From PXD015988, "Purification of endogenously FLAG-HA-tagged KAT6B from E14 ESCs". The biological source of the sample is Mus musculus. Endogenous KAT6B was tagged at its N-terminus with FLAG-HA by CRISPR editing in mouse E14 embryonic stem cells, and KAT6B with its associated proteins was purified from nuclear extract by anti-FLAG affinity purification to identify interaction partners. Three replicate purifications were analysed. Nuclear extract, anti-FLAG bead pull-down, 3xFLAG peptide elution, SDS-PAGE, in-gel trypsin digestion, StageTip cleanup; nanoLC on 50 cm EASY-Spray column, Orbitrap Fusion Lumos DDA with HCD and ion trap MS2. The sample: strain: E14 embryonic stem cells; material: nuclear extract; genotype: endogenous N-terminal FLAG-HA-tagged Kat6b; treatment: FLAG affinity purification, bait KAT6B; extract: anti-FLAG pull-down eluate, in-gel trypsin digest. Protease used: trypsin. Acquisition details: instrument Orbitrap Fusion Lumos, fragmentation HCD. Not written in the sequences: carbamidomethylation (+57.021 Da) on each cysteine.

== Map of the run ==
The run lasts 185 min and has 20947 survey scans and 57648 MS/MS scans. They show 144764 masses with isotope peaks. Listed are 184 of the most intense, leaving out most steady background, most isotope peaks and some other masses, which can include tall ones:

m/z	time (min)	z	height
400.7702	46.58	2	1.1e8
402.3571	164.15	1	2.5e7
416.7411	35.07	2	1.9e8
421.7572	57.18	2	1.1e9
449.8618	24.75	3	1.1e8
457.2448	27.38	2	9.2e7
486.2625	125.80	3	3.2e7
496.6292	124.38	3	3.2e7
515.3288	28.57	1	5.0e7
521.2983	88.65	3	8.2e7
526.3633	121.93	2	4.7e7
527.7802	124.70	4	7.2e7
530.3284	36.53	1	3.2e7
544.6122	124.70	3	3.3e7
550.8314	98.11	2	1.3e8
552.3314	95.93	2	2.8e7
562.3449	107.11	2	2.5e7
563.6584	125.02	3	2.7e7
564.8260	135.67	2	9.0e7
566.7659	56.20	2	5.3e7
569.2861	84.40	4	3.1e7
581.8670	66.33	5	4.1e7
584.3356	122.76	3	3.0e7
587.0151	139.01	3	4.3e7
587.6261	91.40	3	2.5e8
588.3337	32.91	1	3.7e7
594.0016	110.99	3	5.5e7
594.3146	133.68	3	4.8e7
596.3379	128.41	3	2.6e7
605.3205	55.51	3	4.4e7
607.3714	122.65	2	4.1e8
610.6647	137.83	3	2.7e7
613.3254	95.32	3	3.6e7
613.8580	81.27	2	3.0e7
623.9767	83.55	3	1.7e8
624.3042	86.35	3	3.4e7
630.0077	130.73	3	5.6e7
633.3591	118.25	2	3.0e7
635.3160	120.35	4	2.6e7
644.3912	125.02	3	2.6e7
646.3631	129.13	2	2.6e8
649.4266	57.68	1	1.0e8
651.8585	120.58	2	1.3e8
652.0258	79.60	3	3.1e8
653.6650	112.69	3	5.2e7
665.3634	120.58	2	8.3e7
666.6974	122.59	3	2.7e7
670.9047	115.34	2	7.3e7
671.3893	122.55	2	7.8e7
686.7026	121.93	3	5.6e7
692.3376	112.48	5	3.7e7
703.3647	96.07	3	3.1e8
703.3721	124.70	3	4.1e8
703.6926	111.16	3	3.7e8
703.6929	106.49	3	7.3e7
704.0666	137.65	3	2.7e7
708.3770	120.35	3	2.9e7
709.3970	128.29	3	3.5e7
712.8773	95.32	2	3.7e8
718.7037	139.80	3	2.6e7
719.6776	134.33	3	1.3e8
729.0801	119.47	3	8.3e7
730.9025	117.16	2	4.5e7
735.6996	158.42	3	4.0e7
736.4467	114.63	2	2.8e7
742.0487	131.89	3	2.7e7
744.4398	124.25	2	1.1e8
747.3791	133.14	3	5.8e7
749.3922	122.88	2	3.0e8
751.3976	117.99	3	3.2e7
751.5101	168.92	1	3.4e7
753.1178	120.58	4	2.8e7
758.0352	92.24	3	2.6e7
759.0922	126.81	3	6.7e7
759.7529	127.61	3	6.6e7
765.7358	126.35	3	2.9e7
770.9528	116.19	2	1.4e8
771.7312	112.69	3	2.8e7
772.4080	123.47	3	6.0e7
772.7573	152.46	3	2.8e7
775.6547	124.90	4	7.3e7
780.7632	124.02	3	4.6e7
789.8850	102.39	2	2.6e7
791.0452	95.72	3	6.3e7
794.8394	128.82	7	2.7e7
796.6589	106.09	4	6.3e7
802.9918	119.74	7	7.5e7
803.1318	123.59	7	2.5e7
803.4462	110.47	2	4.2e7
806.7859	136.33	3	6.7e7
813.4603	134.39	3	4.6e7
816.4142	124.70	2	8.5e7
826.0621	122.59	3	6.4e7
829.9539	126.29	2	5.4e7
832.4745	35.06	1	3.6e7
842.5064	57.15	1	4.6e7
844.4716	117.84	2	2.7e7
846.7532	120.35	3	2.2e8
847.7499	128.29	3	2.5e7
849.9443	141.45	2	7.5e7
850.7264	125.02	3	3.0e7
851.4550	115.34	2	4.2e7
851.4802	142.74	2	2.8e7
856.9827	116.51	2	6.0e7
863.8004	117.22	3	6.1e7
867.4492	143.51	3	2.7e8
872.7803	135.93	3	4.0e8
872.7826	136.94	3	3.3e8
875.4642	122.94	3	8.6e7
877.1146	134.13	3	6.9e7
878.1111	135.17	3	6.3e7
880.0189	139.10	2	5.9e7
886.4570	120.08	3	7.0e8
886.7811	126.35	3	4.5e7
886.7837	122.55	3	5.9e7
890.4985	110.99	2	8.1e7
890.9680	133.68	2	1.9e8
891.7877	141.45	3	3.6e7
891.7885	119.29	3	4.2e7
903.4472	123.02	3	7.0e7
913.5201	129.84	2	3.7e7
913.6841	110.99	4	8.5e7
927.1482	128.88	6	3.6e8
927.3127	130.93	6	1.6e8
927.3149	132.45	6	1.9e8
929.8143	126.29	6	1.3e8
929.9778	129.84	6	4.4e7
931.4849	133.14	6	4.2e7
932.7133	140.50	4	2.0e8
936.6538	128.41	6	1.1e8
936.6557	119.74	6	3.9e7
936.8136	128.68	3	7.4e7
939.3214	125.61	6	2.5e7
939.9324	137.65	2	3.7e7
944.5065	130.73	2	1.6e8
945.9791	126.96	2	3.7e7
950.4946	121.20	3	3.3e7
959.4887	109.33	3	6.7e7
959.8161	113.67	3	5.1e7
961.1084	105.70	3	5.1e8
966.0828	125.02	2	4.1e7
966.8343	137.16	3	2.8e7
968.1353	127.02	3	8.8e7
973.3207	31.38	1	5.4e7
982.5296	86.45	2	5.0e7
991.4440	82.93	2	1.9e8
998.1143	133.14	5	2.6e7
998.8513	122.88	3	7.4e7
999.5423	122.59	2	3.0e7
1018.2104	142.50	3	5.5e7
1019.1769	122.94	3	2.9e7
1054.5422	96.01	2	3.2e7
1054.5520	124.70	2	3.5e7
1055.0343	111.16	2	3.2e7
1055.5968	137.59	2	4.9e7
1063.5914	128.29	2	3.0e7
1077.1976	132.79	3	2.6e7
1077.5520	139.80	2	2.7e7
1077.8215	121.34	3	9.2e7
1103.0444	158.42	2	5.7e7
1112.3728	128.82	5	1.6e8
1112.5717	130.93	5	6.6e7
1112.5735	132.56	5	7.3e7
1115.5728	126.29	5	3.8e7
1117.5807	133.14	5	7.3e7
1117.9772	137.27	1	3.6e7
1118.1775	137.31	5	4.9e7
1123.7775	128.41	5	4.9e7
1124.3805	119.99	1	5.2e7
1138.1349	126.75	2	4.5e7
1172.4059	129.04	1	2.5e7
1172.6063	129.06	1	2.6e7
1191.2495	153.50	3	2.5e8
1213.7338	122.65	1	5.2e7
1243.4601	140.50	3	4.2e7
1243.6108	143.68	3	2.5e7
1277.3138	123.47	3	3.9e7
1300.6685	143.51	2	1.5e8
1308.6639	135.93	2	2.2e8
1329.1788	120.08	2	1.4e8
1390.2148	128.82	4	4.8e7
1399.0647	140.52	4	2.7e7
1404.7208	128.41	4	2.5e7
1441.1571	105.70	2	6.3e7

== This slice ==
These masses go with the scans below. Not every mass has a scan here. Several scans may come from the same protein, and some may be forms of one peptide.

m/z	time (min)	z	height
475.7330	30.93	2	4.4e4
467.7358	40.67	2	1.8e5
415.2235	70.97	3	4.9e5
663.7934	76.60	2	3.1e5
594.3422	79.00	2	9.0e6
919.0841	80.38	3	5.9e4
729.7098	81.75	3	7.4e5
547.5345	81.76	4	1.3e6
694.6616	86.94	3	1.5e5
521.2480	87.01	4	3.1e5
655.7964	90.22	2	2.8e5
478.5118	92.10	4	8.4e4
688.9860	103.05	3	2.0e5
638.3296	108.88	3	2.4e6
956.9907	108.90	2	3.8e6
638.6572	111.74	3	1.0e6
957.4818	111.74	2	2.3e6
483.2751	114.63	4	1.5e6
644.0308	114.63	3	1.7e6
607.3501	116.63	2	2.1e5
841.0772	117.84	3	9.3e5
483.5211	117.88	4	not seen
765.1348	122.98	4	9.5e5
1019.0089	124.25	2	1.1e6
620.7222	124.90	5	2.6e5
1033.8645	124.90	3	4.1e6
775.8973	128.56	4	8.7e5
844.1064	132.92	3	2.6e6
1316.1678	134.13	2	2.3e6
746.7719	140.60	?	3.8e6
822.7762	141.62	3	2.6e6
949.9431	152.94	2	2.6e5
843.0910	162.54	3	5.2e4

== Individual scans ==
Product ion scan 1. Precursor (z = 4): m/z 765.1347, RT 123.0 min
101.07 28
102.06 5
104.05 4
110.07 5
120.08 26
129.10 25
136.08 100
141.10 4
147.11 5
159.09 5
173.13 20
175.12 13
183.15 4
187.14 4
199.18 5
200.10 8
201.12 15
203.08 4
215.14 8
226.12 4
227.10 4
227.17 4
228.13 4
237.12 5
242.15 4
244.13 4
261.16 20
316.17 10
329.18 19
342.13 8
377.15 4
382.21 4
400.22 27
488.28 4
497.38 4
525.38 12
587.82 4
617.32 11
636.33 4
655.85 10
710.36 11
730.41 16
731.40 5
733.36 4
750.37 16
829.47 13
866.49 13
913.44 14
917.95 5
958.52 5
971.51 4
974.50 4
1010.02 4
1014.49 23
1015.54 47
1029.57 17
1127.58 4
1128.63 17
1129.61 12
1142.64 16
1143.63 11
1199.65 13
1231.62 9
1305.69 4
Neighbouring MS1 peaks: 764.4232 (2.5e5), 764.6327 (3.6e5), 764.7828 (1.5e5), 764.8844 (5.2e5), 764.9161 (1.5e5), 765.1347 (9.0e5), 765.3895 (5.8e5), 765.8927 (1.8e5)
Best hit: KLLGLPEDYLYGQSTSYLTYNDFINK as its M+2 isotope (0.65) / KLLGLPEDYLYGQ[Deamidated]STSYLTYNDFINK as its M+1 isotope (0.20)
Source protein: DNA topoisomerase 2-alpha (Top2a, Q01320)
Ions assigned for the leading candidate:
136.08 imm. Y
101.07 imm. Q
120.08 imm. F
129.10 y1-H2O
1014.49 y8
261.16 y2
1029.57 b9
750.37 y6
1142.64 b10
913.44 y7
866.49 b8
525.38 b5
342.13 internal PED
102.06 imm. E
147.11 y1
1127.58 y9
377.15 internal NDF
244.13 y2-NH3
636.33 y5
733.36 y6-NH3
1305.69 b11
497.38 a5

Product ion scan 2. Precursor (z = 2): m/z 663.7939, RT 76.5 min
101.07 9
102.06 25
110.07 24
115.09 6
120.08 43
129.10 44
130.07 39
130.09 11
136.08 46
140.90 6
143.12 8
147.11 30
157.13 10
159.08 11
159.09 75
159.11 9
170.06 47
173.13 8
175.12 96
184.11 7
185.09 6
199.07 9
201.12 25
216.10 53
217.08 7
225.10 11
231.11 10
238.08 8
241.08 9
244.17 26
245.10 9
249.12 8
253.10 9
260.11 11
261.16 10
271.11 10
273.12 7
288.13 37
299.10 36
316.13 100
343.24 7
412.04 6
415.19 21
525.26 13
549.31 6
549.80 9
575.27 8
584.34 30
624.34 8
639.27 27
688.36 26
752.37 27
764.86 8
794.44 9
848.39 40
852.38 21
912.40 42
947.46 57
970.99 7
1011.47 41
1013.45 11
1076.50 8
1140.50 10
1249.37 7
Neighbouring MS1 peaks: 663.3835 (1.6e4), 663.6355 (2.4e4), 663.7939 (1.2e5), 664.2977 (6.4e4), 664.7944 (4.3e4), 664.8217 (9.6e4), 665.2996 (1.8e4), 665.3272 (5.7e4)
Best hit: WEVCLTM[Oxidation]SER (0.99)
Source protein: DNA topoisomerase 2-alpha (Top2a, Q01320)
Ions assigned:
316.13 b2
175.12 y1
159.09 imm. W
947.46 y8-CH4SO
912.40 y7
1011.47 y8
848.39 y7-CH4SO
288.13 a2
752.37 y6
639.27 y5
688.36 y6-CH4SO
102.06 imm. E
415.19 b3
1140.50 y9
575.27 y5-CH4SO
1076.50 y9-CH4SO

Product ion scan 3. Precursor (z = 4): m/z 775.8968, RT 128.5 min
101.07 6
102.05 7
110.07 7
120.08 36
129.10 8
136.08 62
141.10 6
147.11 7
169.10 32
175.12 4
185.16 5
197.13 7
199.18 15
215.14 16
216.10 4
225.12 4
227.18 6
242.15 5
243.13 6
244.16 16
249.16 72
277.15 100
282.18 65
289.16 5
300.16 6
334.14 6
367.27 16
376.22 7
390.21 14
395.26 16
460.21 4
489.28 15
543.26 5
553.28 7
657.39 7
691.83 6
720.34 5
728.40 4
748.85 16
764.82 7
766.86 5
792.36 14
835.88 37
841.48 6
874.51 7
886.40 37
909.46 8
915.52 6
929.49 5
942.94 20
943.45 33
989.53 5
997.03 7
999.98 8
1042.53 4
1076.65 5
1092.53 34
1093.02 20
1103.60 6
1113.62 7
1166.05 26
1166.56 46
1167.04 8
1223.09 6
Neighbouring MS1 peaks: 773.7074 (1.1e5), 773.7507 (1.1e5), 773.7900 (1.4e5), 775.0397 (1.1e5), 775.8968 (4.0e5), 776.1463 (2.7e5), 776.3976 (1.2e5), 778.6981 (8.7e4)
Best hit: IYVPALIFGQ[Deamidated]LLTSSNYDDDEKKVTGGR (0.90)
Source protein: DNA topoisomerase 2-alpha (Top2a, Q01320)
Ions assigned:
277.15 b2
249.16 y7^3+
282.18 internal PAL
136.08 imm. Y
1166.56 y21^2+ isotope
886.40 y16^2+
835.88 y15^2+
120.08 imm. F
1092.53 y20^2+
943.45 y17^2+ isotope
169.10 internal PA
1166.05 y21^2+
942.94 y17^2+
748.85 y13^2+
395.26 internal PALI
215.14 internal LT
199.18 internal LI-CO
489.28 y5
390.21 y4
792.36 y14^2+
102.05 imm. E
874.51 y8
197.13 internal VP
376.22 b3
657.39 b6
300.16 internal GQ[Deamidated]L
1103.60 b10
691.83 y12^2+
227.18 internal LI
141.10 internal PA-CO
334.14 internal FGQ[Deamidated]
243.13 internal Q[Deamidated]L
989.53 y9
289.16 y3
216.10 internal TGG
175.12 y1

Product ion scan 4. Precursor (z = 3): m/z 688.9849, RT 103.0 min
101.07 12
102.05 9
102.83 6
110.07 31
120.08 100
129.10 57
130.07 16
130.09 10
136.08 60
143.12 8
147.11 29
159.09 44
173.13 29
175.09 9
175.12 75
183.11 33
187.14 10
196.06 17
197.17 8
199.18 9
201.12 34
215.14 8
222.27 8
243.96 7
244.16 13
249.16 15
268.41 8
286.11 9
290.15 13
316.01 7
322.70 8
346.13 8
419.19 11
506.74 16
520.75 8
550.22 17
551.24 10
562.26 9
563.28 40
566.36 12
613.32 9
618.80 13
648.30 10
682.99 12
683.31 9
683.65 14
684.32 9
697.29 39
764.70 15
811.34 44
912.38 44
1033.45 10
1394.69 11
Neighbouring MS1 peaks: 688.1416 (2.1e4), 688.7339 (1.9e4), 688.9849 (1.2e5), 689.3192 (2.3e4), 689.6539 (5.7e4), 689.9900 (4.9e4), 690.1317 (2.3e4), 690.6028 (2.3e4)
Best hit: [Gln->pyro-Glu]-QVDDRKEWLTNFMEDR (0.99)
Source protein: DNA topoisomerase 2-alpha (Top2a, Q01320)
Ions assigned:
120.08 imm. F
175.12 y1
811.34 y6
912.38 y7
159.09 imm. W
697.29 y5
183.11 a2
550.22 y4
618.80 b10-H2O^2+
290.15 y2
682.99 parent-H2O^3+
101.07 imm. Q
419.19 y3
187.14 internal LT-CO
683.31 parent-NH3^3+
102.05 imm. E
520.75 b8^2+
215.14 internal LT

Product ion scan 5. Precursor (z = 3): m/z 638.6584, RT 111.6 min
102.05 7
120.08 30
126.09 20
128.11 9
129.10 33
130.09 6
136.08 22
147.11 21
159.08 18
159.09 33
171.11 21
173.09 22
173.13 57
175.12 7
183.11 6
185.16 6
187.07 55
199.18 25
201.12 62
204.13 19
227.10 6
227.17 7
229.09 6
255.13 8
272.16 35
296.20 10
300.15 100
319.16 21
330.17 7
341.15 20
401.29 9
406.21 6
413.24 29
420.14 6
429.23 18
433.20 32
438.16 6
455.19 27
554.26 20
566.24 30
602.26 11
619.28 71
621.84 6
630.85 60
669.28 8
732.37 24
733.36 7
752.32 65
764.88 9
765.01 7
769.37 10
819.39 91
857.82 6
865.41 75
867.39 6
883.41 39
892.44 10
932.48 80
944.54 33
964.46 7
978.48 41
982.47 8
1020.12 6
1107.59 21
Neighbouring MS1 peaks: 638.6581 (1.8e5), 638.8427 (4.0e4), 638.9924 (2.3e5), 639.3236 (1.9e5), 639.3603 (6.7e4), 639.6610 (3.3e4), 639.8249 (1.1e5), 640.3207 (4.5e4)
Best hit: VTIDPENNVISIWNN[Deamidated]GK (0.99)
Source protein: DNA topoisomerase 2-alpha (Top2a, Q01320)
Ions assigned:
819.39 y7
932.48 y8
865.41 b8-H2O
619.28 y5
201.12 b2
173.13 a2
883.41 b8
159.09 imm. W
129.10 y1-H2O
433.20 y4
455.19 internal PENN
732.37 y6
319.16 y3
147.11 y1
341.15 internal PEN
554.26 internal PENNV
204.13 y2
429.23 b4
602.26 y5-NH3
296.20 b3-H2O
769.37 b7
982.47 b9
102.05 imm. E
330.17 internal TID
183.11 b2-H2O
229.09 internal NN
130.09 y1-NH3
227.10 internal PE

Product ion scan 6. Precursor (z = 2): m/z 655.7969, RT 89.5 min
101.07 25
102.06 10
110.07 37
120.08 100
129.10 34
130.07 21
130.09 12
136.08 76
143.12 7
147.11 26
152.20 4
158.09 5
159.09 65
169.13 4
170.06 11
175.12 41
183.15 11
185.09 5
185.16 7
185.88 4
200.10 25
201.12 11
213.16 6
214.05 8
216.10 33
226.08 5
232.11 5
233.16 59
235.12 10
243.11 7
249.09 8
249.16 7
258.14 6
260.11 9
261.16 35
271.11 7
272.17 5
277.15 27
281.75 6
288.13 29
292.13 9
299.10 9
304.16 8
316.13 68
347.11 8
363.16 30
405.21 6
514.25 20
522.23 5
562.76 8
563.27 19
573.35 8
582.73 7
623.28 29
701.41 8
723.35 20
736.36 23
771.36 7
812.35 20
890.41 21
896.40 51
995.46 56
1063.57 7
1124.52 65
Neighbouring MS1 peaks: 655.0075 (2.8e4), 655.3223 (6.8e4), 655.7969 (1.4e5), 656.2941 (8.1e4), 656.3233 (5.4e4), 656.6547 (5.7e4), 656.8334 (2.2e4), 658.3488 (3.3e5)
Against scan 2, the neutral mass is about 15.99 Da lighter. Shared peaks include that scan's b2 and y1. Moved by the same mass: that scan's y5 to 623.28, y6 to 736.36, y7 to 896.40, y8 to 995.46, y9 to 1124.52.
Best hit: WEVCLTMSER (0.99)
Source protein: DNA topoisomerase 2-alpha (Top2a, Q01320)
Ions assigned:
316.13 b2
159.09 imm. W
1124.52 y9
995.46 y8
896.40 y7
175.12 y1
288.13 a2
623.28 y5
736.36 y6
102.06 imm. E
562.76 y9^2+
304.16 y2
771.36 b6-H2O
522.23 y4
158.09 y1-NH3

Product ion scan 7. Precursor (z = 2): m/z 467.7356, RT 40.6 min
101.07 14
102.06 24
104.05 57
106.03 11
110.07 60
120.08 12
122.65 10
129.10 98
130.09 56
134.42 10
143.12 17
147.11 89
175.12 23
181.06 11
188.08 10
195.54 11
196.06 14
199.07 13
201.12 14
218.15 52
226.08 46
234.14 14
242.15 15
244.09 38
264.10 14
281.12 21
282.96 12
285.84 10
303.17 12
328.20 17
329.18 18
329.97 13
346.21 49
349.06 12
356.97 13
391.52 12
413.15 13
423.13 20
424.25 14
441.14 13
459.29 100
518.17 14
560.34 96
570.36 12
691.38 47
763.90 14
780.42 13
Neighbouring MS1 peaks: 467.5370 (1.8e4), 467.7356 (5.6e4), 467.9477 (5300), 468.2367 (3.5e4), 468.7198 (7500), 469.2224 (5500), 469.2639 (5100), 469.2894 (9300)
Best hit: ENMTLQAK (0.99)
Source protein: DNA topoisomerase 2-alpha (Top2a, Q01320)
Ions assigned:
459.29 y4
129.10 y1-H2O
560.34 y5
147.11 y1
104.05 imm. M
130.09 y1-NH3
218.15 y2
346.21 y3
691.38 y6
226.08 b2-H2O
244.09 b2
102.06 a1
329.18 y3-NH3
328.20 y3-H2O
242.15 internal LQ
201.12 y2-NH3
101.07 imm. Q

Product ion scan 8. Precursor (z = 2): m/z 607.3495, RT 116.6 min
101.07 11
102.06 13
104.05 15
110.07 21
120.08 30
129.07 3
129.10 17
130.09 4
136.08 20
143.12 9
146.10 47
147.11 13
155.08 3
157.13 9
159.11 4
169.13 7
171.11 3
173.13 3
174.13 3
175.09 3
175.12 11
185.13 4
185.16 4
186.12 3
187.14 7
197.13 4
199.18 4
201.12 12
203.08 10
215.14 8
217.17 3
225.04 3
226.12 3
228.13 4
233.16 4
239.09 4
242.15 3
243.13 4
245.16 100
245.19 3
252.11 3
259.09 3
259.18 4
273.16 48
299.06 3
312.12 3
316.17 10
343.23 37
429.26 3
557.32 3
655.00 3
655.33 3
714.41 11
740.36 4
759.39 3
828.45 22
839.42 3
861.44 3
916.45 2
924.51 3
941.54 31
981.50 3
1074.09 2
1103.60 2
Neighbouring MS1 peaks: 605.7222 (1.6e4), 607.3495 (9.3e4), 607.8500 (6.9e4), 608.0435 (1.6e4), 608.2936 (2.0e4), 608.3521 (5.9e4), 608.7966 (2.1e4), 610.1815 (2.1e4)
Best hit: [Delta:H(2)C(2)]-VFLNGNSLPVK (0.85) / something unlisted (0.15)
Source protein: DNA topoisomerase 2-alpha (Top2a, Q01320)
Ions assigned:
245.16 a2
273.16 b2
343.23 y3
941.54 y9
120.08 imm. F
828.45 y8
129.10 y1-H2O
147.11 y1
201.12 internal SL
714.41 y7
169.13 internal PV-CO
197.13 internal PV
130.09 y1-NH3
228.13 internal LN
173.13 internal SL-CO
924.51 y9-NH3

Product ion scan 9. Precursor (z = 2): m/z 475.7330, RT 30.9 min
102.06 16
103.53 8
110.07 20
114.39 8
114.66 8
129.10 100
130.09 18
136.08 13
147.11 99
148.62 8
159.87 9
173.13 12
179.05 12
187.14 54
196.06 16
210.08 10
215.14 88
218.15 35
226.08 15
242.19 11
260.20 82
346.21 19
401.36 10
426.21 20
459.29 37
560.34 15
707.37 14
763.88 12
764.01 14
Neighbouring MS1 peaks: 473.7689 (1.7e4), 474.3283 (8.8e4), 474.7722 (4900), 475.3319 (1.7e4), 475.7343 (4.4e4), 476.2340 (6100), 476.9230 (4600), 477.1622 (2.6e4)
Against scan 7, this peptide measures about 15.99 Da heavier. Shared peaks include that scan's y1, y2, y3, y4 and y5. Shifted by that mass: that scan's y6 to 707.37.
Best hit: ENM[Oxidation]TLQAK (0.99)
Source protein: DNA topoisomerase 2-alpha (Top2a, Q01320)
Ions assigned:
129.10 y1-H2O
147.11 y1
459.29 y4
218.15 y2
346.21 y3
130.09 y1-NH3
102.06 a1
226.08 b2-H2O
560.34 y5
707.37 y6

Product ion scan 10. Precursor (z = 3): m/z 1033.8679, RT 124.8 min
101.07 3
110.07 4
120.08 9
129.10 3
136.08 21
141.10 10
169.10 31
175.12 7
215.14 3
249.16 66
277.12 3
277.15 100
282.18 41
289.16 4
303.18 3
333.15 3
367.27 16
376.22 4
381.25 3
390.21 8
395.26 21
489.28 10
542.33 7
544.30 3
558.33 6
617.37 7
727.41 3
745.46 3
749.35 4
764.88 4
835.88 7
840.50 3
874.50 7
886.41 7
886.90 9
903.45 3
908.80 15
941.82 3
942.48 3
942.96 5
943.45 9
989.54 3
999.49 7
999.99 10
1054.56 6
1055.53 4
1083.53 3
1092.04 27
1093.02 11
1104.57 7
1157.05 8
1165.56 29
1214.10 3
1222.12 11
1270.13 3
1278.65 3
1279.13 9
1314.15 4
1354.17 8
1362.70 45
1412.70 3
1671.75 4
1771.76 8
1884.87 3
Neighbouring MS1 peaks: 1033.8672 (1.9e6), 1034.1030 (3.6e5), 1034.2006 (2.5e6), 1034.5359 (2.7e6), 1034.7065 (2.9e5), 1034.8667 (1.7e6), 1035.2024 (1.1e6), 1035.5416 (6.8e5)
Against scan 3, the neutral mass is about 0.98 Da lighter. Recurring here: that scan's y3, y4, y5, y8, y9, y15^2+, y16^2+ and y17^2+. Shifted by that mass, divided by the ion's charge: scan 3's y20^2+ to 1092.04, y21^2+ to 1165.56.
Best hit: IYVPALIFGQLLTSSNYDDDEKKVTGGR (0.99)
Source protein: DNA topoisomerase 2-alpha (Top2a, Q01320)
Ions assigned:
277.15 b2
249.16 a2
1362.70 y25^2+
282.18 internal PAL
169.10 internal PA
1165.56 y21^2+
1092.04 y20^2+
136.08 imm. Y
395.26 internal PALI
908.80 y25^3+
1222.12 y22^2+
999.99 y18^2+ isotope
489.28 y5
141.10 internal PA-CO
120.08 imm. F
886.90 y16^2+ isotope
390.21 y4
1157.05 y21-NH3^2+
1354.17 y25-NH3^2+
617.37 y6
835.88 y15^2+
999.49 y18^2+
542.33 internal PALIF
1104.57 y10
175.12 y1
874.50 y8
886.41 y16^2+
942.96 y17^2+
376.22 b3
1314.15 y24^2+
289.16 y3
1083.53 y20-NH3^2+
989.54 y9
1884.87 y17
1278.65 y23^2+
745.46 y7
333.15 internal FGQ
544.30 b5
101.07 imm. Q
1270.13 y23-NH3^2+
941.82 y26^3+
381.25 internal VPAL
215.14 internal LT

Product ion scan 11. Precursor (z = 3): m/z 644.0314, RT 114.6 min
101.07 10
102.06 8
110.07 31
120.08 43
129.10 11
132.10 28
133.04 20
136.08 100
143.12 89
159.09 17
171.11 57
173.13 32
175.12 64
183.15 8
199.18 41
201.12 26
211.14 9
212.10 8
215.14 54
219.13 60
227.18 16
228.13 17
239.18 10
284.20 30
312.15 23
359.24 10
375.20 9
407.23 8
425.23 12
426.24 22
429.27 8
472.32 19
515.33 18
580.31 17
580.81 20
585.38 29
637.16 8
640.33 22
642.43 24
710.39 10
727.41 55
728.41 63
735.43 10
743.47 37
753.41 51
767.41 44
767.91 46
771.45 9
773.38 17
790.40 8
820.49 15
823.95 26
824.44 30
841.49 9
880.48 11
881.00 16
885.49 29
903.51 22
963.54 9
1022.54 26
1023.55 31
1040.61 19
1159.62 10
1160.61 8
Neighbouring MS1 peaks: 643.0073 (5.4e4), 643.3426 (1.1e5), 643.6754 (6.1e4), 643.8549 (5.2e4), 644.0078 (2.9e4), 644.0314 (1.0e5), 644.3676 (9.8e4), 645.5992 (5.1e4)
Best hit: GLLINFIHHNWPSLLR (0.99)
Source protein: DNA topoisomerase 2-alpha (Top2a, Q01320)
Ions assigned:
143.12 a2
175.12 y1
171.11 b2
767.91 y12^2+ isotope
767.41 y12^2+
120.08 imm. F
110.07 imm. H
1023.55 y8 isotope
824.44 y13^2+ isotope
284.20 b3
585.38 y5
885.49 y7
1022.54 y8
823.95 y13^2+
580.31 b10^2+
159.09 imm. W
880.48 y14^2+
710.39 y11^2+
1159.62 b10
771.45 y6
375.20 internal INF

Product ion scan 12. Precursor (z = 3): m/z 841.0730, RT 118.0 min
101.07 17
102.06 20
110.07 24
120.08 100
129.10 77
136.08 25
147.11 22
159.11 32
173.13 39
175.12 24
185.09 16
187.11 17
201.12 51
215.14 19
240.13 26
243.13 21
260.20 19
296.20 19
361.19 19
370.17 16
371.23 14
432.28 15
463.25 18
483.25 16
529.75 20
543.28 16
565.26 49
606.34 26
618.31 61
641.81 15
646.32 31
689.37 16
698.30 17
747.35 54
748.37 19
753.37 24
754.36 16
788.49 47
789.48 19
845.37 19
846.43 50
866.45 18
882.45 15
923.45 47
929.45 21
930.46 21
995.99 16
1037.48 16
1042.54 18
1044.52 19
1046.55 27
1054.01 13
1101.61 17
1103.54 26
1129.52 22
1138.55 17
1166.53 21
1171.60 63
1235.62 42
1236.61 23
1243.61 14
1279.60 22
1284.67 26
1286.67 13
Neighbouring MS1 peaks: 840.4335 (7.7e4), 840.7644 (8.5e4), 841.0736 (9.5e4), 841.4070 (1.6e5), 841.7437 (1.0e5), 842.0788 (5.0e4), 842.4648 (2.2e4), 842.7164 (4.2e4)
Best hit: NHM[Oxidation]WIFVNALIENPTFDSQTK (0.99)
Source protein: DNA topoisomerase 2-alpha (Top2a, Q01320)
Ions assigned:
120.08 imm. F
129.10 y1-H2O
565.26 b9^2+
923.45 y8
110.07 imm. H
1129.52 b9
147.11 y1
1279.60 y11
1166.53 y10
529.75 b8^2+
102.06 imm. E
845.37 b6
361.19 internal FVN
463.25 y4
101.07 imm. Q
698.30 b5
1037.48 y9

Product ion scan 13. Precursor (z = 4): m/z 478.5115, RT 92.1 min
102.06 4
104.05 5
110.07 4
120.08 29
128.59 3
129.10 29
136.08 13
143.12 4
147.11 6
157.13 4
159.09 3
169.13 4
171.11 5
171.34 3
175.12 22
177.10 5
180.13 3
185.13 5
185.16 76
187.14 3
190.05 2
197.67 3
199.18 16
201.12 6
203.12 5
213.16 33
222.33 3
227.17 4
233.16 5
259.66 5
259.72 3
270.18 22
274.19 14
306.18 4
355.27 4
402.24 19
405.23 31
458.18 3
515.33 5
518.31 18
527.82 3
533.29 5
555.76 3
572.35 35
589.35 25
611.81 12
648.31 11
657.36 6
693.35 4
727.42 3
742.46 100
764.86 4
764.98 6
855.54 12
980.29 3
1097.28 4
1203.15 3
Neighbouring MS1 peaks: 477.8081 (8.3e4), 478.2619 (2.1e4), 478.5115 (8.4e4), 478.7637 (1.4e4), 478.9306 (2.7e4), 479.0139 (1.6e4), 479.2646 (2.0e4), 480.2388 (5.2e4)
Best hit: FKM[Oxidation]QSLDKDIVALMVR as its M+1 isotope (0.85) / something unlisted (0.15)
Source protein: DNA topoisomerase 2-alpha (Top2a, Q01320)
Ions assigned:
405.23 y3
120.08 imm. F
589.35 y5
175.12 y1
518.31 y4
274.19 y2
611.81 b10^2+
104.05 imm. M
203.12 y3^2+
259.66 y4^2+

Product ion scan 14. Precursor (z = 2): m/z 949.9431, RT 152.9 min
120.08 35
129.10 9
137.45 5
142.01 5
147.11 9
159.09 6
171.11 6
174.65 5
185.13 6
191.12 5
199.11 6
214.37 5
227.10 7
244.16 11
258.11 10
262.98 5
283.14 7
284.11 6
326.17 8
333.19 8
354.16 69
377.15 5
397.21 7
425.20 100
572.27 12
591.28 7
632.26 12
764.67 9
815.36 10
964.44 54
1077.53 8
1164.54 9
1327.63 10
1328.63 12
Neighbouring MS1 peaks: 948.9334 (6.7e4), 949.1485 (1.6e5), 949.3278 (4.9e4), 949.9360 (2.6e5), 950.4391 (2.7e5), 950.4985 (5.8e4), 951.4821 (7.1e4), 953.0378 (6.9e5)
Best hit: [Gln->pyro-Glu]-QEIAFYSLPEFEEWK (0.99)
Source protein: DNA topoisomerase 2-alpha (Top2a, Q01320)
Ions assigned:
425.20 b4
354.16 b3
964.44 y7
120.08 imm. F
632.26 internal PEFEE
572.27 b5
1328.63 y10 isotope
1327.63 y10
1164.54 y9
129.10 y1-H2O
147.11 y1
1077.53 y8
326.17 a3
333.19 y2
591.28 y4
397.21 a4
227.10 internal PE
199.11 internal PE-CO
185.13 internal IA
159.09 imm. W

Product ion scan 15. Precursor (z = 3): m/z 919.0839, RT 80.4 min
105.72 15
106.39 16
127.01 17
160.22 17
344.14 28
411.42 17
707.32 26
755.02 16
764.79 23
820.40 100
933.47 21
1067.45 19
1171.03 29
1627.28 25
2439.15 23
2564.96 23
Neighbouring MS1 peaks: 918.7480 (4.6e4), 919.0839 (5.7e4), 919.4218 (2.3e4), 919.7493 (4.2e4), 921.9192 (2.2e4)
Best hit: LDDANDAGSRN[Deamidated]STECTLILTEGDSAK as its M+1 isotope (0.25) / LDDAN[Deamidated]DAGSRNSTECTLILTEGDSAK as its M+1 isotope (0.25) / LDDANDAGSRNSTECTLILTEGDSAK as its M+2 isotope (0.05) / something unlisted (0.45)
Source protein: DNA topoisomerase 2-alpha (Top2a, Q01320), if the peptide is right
Ions assigned for the leading candidate:
820.40 y8
344.14 b3
707.32 y7
933.47 y9

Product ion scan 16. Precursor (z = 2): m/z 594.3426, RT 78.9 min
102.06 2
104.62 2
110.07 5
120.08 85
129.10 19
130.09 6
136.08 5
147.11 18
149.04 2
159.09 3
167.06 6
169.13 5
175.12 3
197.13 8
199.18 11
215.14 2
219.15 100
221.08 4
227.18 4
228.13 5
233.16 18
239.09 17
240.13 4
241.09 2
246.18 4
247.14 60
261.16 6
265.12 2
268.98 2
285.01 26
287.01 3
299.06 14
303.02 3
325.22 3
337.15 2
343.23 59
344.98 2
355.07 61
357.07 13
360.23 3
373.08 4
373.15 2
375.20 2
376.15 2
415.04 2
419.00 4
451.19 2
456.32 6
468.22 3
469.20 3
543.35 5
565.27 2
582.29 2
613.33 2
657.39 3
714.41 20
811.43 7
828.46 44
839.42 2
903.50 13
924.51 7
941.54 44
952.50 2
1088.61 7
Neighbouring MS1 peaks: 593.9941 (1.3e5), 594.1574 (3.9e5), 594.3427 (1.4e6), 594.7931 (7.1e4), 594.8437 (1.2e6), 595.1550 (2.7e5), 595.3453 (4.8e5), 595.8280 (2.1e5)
Relative to scan 8, the neutral mass is about 26.01 Da lighter. Shared peaks include scan 8's y1, y3, y7, y8 and y9. Shifted by that mass: that scan's b2 to 247.14.
Best hit: VFLNGNSLPVK (0.99)
Source protein: DNA topoisomerase 2-alpha (Top2a, Q01320)
Ions assigned:
219.15 a2
120.08 imm. F
247.14 b2
343.23 y3
828.46 y8
941.54 y9
714.41 y7
129.10 y1-H2O
147.11 y1
233.16 internal FL-CO
197.13 internal PV
924.51 y9-NH3
811.43 y8-NH3
1088.61 y10
130.09 y1-NH3
261.16 internal FL
456.32 y4
169.13 internal PV-CO
543.35 y5
228.13 internal LN
246.18 y2
360.23 b3
657.39 y6
325.22 y3-H2O
375.20 internal FLN
373.15 internal NGNS

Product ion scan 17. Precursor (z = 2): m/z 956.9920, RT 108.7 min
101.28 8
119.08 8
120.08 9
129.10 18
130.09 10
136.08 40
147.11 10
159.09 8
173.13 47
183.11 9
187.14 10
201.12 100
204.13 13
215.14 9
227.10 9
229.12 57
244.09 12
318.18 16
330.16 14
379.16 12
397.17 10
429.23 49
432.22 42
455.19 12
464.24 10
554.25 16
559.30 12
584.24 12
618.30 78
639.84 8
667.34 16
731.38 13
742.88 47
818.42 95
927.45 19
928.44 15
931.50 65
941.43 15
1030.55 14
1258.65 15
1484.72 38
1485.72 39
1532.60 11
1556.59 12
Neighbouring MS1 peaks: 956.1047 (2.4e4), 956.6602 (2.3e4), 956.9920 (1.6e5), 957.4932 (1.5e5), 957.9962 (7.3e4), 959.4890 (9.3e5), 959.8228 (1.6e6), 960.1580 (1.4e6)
Against scan 5, the neutral mass is about 0.98 Da lighter. Recurring here: scan 5's b2, b4, y1 and y2. Moved by the same mass: that scan's y3 to 318.18, y4 to 432.22, y5 to 618.30, y6 to 731.38, y7 to 818.42.
Best hit: VTIDPENNVISIWNNGK (0.99)
Source protein: DNA topoisomerase 2-alpha (Top2a, Q01320)
Ions assigned:
201.12 b2
818.42 y7
618.30 y5
931.50 y8
229.12 internal ID
429.23 b4
742.88 y13^2+
173.13 a2
432.22 y4
129.10 y1-H2O
318.18 y3
667.34 internal PENNVI
1258.65 y11
731.38 y6
204.13 y2
455.19 internal PENN
244.09 internal EN
187.14 internal TI-CO
147.11 y1
130.09 y1-NH3
183.11 b2-H2O
227.10 internal PE
215.14 internal TI
159.09 imm. W

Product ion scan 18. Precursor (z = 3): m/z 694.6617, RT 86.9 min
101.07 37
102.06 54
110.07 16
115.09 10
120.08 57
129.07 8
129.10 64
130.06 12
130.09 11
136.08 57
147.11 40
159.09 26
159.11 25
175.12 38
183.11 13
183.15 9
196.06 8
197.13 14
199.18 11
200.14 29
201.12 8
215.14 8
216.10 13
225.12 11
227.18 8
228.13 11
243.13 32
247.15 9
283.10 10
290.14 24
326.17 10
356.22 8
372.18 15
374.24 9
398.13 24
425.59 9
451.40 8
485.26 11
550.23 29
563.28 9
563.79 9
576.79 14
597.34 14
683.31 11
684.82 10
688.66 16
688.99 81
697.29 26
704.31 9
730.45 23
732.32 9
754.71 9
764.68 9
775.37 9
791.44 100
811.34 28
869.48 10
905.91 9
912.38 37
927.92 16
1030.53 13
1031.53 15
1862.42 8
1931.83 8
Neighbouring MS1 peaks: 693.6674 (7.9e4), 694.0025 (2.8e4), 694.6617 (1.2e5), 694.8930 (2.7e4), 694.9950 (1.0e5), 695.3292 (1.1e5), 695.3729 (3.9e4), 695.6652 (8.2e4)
Compared with scan 4, the neutral mass is about 17.03 Da heavier. The peaks in common include scan 4's y1, y2, y4, y5, y6 and y7.
Best hit: QVDDRKEWLTNFMEDR (0.90)
Source protein: DNA topoisomerase 2-alpha (Top2a, Q01320)
Ions assigned:
688.99 parent-NH3^3+
120.08 imm. F
102.06 imm. E
175.12 y1
912.38 y7
101.07 a1
200.14 a2
550.23 y4
811.34 y6
159.09 imm. W
697.29 y5
290.14 y2
927.92 y14^2+
688.66 parent-H2O^3+
576.79 b9-H2O^2+
228.13 b2
684.82 b11-NH3^2+

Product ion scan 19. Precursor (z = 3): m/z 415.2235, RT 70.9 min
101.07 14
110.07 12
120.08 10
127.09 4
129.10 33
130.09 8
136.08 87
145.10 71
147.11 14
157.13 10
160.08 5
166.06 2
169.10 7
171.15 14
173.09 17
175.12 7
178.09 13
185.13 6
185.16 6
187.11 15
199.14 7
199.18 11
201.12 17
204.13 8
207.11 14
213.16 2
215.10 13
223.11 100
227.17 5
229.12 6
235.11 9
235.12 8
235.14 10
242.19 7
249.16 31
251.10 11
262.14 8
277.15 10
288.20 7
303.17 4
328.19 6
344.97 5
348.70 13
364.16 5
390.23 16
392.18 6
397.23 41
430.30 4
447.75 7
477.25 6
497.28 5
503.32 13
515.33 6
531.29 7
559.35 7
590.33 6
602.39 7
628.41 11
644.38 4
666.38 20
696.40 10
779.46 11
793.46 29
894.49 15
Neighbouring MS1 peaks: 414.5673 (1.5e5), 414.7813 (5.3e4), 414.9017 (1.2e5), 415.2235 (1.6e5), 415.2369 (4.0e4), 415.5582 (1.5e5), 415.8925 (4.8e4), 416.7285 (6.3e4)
Best hit: SYVDLYLKDK (0.99)
Source protein: DNA topoisomerase 2-alpha (Top2a, Q01320)
Ions assigned:
223.11 a2
136.08 imm. Y
129.10 y1-H2O
666.38 y5
390.23 y3
187.11 y3-NH3^2+
894.49 y7
147.11 y1
503.32 y4
779.46 y6
251.10 b2
262.14 y2
130.09 y1-NH3
447.75 y7^2+
392.18 internal DLY
328.19 internal VDL
497.28 y8^2+
Further peaks fit a co-eluting peptide: TAYLPHELLGK, 3+, precursor 414.57. Ions: b2 173.09, y2 204.13, y4 430.30, y5 559.35, y6 696.40, y7 793.46

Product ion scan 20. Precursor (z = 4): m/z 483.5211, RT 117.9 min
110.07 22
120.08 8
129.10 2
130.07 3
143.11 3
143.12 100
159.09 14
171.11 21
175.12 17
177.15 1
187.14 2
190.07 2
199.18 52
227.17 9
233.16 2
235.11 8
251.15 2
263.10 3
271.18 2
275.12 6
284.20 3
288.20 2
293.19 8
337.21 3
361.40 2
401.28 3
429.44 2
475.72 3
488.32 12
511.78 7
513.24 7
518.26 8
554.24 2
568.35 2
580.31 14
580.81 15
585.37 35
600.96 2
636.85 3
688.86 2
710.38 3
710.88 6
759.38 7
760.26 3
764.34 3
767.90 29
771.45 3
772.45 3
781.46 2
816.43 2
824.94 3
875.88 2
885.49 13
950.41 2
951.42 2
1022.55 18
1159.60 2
Compared with scan 11, this peptide measures about 0.98 Da heavier. The peaks in common include that scan's b2, b3, y1, y5, y6, y7, y8 and y11^2+. Moved by the same mass, divided by the ion's charge: that scan's b10^2+ to 580.81, y12^2+ to 767.90.
Best hit: GLLIN[Deamidated]FIHHNWPSLLR (0.95)
Source protein: DNA topoisomerase 2-alpha (Top2a, Q01320)
Ions assigned:
143.12 a2
199.18 internal LL-CO
585.37 y5
767.90 y12^2+
110.07 imm. H
171.11 b2
1022.55 y8
175.12 y1
580.81 b10^2+
159.09 imm. W
580.31 y9^2+
885.49 y7
488.32 y4
227.17 internal LL
293.19 y5^2+
120.08 imm. F
235.11 internal N[Deamidated]F-CO
511.78 y8^2+
513.24 internal N[Deamidated]FIH
759.38 y12-NH3^2+
275.12 internal HH
401.28 y3
636.85 y10^2+
772.45 b7
263.10 internal N[Deamidated]F
771.45 y6
710.38 y11^2+
284.20 b3
1159.60 y9
288.20 y2
251.15 internal IH
568.35 y5-NH3
271.18 y2-NH3

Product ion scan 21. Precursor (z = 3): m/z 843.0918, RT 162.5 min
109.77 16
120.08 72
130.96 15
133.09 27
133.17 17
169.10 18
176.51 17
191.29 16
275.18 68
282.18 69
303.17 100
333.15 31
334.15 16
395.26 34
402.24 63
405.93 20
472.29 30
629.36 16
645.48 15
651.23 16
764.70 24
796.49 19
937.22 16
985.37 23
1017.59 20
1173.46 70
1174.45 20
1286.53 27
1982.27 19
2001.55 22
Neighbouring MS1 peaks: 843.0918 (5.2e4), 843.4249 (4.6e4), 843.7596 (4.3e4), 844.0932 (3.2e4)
Best hit: [Delta:H(2)C(2)]-IYVPALIFGQLLTSSNYDDDEK (0.35) / something unlisted (0.65)
Source protein: DNA topoisomerase 2-alpha (Top2a, Q01320), if the peptide is right
Ions assigned:
303.17 b2
120.08 imm. F
1173.46 y10
282.18 internal PAL
275.18 a2
402.24 b3
395.26 internal PALI
333.15 internal FGQ
1286.53 y11
985.37 y8
796.49 b7
169.10 internal PA

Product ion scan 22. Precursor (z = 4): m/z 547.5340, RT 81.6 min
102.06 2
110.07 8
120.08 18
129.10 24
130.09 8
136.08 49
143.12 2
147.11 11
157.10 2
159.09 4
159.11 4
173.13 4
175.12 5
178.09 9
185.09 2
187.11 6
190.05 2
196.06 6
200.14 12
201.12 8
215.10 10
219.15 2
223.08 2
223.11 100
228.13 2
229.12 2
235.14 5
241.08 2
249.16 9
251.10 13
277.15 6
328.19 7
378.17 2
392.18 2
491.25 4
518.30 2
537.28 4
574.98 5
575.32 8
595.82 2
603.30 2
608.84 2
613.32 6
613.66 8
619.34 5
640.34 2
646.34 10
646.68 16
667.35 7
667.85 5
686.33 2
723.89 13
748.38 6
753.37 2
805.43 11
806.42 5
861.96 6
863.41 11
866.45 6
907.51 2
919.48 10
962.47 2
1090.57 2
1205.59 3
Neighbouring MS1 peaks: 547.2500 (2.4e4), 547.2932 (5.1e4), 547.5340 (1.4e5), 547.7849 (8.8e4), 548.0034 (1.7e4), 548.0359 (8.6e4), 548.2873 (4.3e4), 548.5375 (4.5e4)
Compared with scan 19, the neutral mass is about 943.46 Da heavier. Recurring here: that scan's b2 and y1. Shifted by that mass, divided by the ion's charge: that scan's y2 to 1205.59 (y11 here), y7^2+ to 919.48 (y16^2+ here).
Best hit: SYVDLYLKDKVDETGNSLK (0.99)
Source protein: DNA topoisomerase 2-alpha (Top2a, Q01320)
Ions assigned:
223.11 a2
136.08 imm. Y
129.10 y1-H2O
646.68 y17^3+ isotope
251.10 b2
723.89 y13^2+
805.43 y14^2+
147.11 y1
863.41 y8
215.10 internal VD
919.48 y16^2+
646.34 y17^3+
249.16 internal LY-CO
201.12 internal SL
130.09 y1-NH3
667.35 y12^2+
328.19 internal VDL
187.11 internal VD-CO
748.38 y7
861.96 y15^2+
277.15 internal LY
613.32 b10^2+
574.98 y15^3+
619.34 y6
491.25 internal YVDL
537.28 y14^3+
173.13 internal SL-CO
1205.59 y11
229.12 internal DL
518.30 y5
603.30 y11^2+
962.47 y9
392.18 internal DLY
378.17 internal YVD
102.06 imm. E
1090.57 y10

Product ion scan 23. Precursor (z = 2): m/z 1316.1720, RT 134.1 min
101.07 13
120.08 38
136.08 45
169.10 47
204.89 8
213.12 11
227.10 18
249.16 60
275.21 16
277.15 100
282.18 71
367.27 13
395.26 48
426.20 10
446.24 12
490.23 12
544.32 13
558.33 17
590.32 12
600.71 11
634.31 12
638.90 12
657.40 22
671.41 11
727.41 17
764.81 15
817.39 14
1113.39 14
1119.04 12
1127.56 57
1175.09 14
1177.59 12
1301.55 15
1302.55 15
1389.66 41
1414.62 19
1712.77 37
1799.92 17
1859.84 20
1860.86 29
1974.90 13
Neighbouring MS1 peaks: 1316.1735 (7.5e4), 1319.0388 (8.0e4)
Best hit: IYVPALIFGQLLTSSNYDDDEKK as its M+2 isotope (0.90)
Source protein: DNA topoisomerase 2-alpha (Top2a, Q01320)
Ions assigned:
277.15 b2
282.18 internal PAL
249.16 a2
1127.56 y20^2+
395.26 internal PALI
169.10 internal PA
136.08 imm. Y
120.08 imm. F
1712.77 y15
657.40 b6
1859.84 y16
1414.62 y12
275.21 y2
1302.55 y11 isotope
1301.55 y11
544.32 b5
101.07 imm. Q
634.31 y5
446.24 internal IFGQ
1119.04 y20-NH3^2+

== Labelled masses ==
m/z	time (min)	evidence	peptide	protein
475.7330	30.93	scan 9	ENM[Oxidation]TLQAK	Top2a
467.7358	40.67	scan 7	ENMTLQAK	Top2a
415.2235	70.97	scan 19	SYVDLYLKDK	Top2a
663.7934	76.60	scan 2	WEVCLTM[Oxidation]SER	Top2a
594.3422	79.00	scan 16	VFLNGNSLPVK	Top2a
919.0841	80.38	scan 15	LDDANDAGSRN[Deamidated]STECTLILTEGDSAK as its M+1 isotope (only a guess)	Top2a, if the peptide is right
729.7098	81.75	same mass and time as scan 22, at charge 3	SYVDLYLKDKVDETGNSLK	Top2a
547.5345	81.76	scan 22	SYVDLYLKDKVDETGNSLK	Top2a
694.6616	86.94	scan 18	QVDDRKEWLTNFMEDR	Top2a
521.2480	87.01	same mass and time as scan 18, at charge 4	QVDDRKEWLTNFMEDR	Top2a
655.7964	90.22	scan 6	WEVCLTMSER	Top2a
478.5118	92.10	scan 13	FKM[Oxidation]QSLDKDIVALMVR as its M+1 isotope	Top2a
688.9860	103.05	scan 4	[Gln->pyro-Glu]-QVDDRKEWLTNFMEDR	Top2a
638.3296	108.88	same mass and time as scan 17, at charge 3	VTIDPENNVISIWNNGK	Top2a
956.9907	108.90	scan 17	VTIDPENNVISIWNNGK	Top2a
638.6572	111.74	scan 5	VTIDPENNVISIWNN[Deamidated]GK	Top2a
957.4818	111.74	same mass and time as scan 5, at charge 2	VTIDPENNVISIWNN[Deamidated]GK	Top2a
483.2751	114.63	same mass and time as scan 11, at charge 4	GLLINFIHHNWPSLLR	Top2a
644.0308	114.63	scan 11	GLLINFIHHNWPSLLR	Top2a
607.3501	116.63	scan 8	[Delta:H(2)C(2)]-VFLNGNSLPVK	Top2a
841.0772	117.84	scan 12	NHM[Oxidation]WIFVNALIENPTFDSQTK	Top2a
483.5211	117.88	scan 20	GLLIN[Deamidated]FIHHNWPSLLR	Top2a
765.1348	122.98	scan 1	KLLGLPEDYLYGQSTSYLTYNDFINK as its M+2 isotope (uncertain)	Top2a
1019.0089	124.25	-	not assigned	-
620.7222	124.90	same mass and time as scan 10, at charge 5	IYVPALIFGQLLTSSNYDDDEKKVTGGR	Top2a
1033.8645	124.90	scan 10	IYVPALIFGQLLTSSNYDDDEKKVTGGR	Top2a
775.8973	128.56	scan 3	IYVPALIFGQ[Deamidated]LLTSSNYDDDEKKVTGGR	Top2a
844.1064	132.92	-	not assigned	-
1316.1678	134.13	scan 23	IYVPALIFGQLLTSSNYDDDEKK as its M+2 isotope	Top2a
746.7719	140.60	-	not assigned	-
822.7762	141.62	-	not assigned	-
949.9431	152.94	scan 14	[Gln->pyro-Glu]-QEIAFYSLPEFEEWK	Top2a
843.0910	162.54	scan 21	[Delta:H(2)C(2)]-IYVPALIFGQLLTSSNYDDDEK (only a guess)	Top2a, if the peptide is right

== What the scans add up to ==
- Scans 1, 2, 3, 4, 5, 6, 7, 8, 9, 10, 11, 12, 13, 14, 16, 17, 18, 19, 20, 22 and 23: 14 peptides of DNA topoisomerase 2-alpha (Top2a, Q01320). These scans cover residues 106-122, 134-161, 225-240, 254-264, 268-286, 296-305, 357-385, 550-565, 584-598, 656-671 and 675-700 of its 1528 residues. Scans 15 and 21 may belong here too.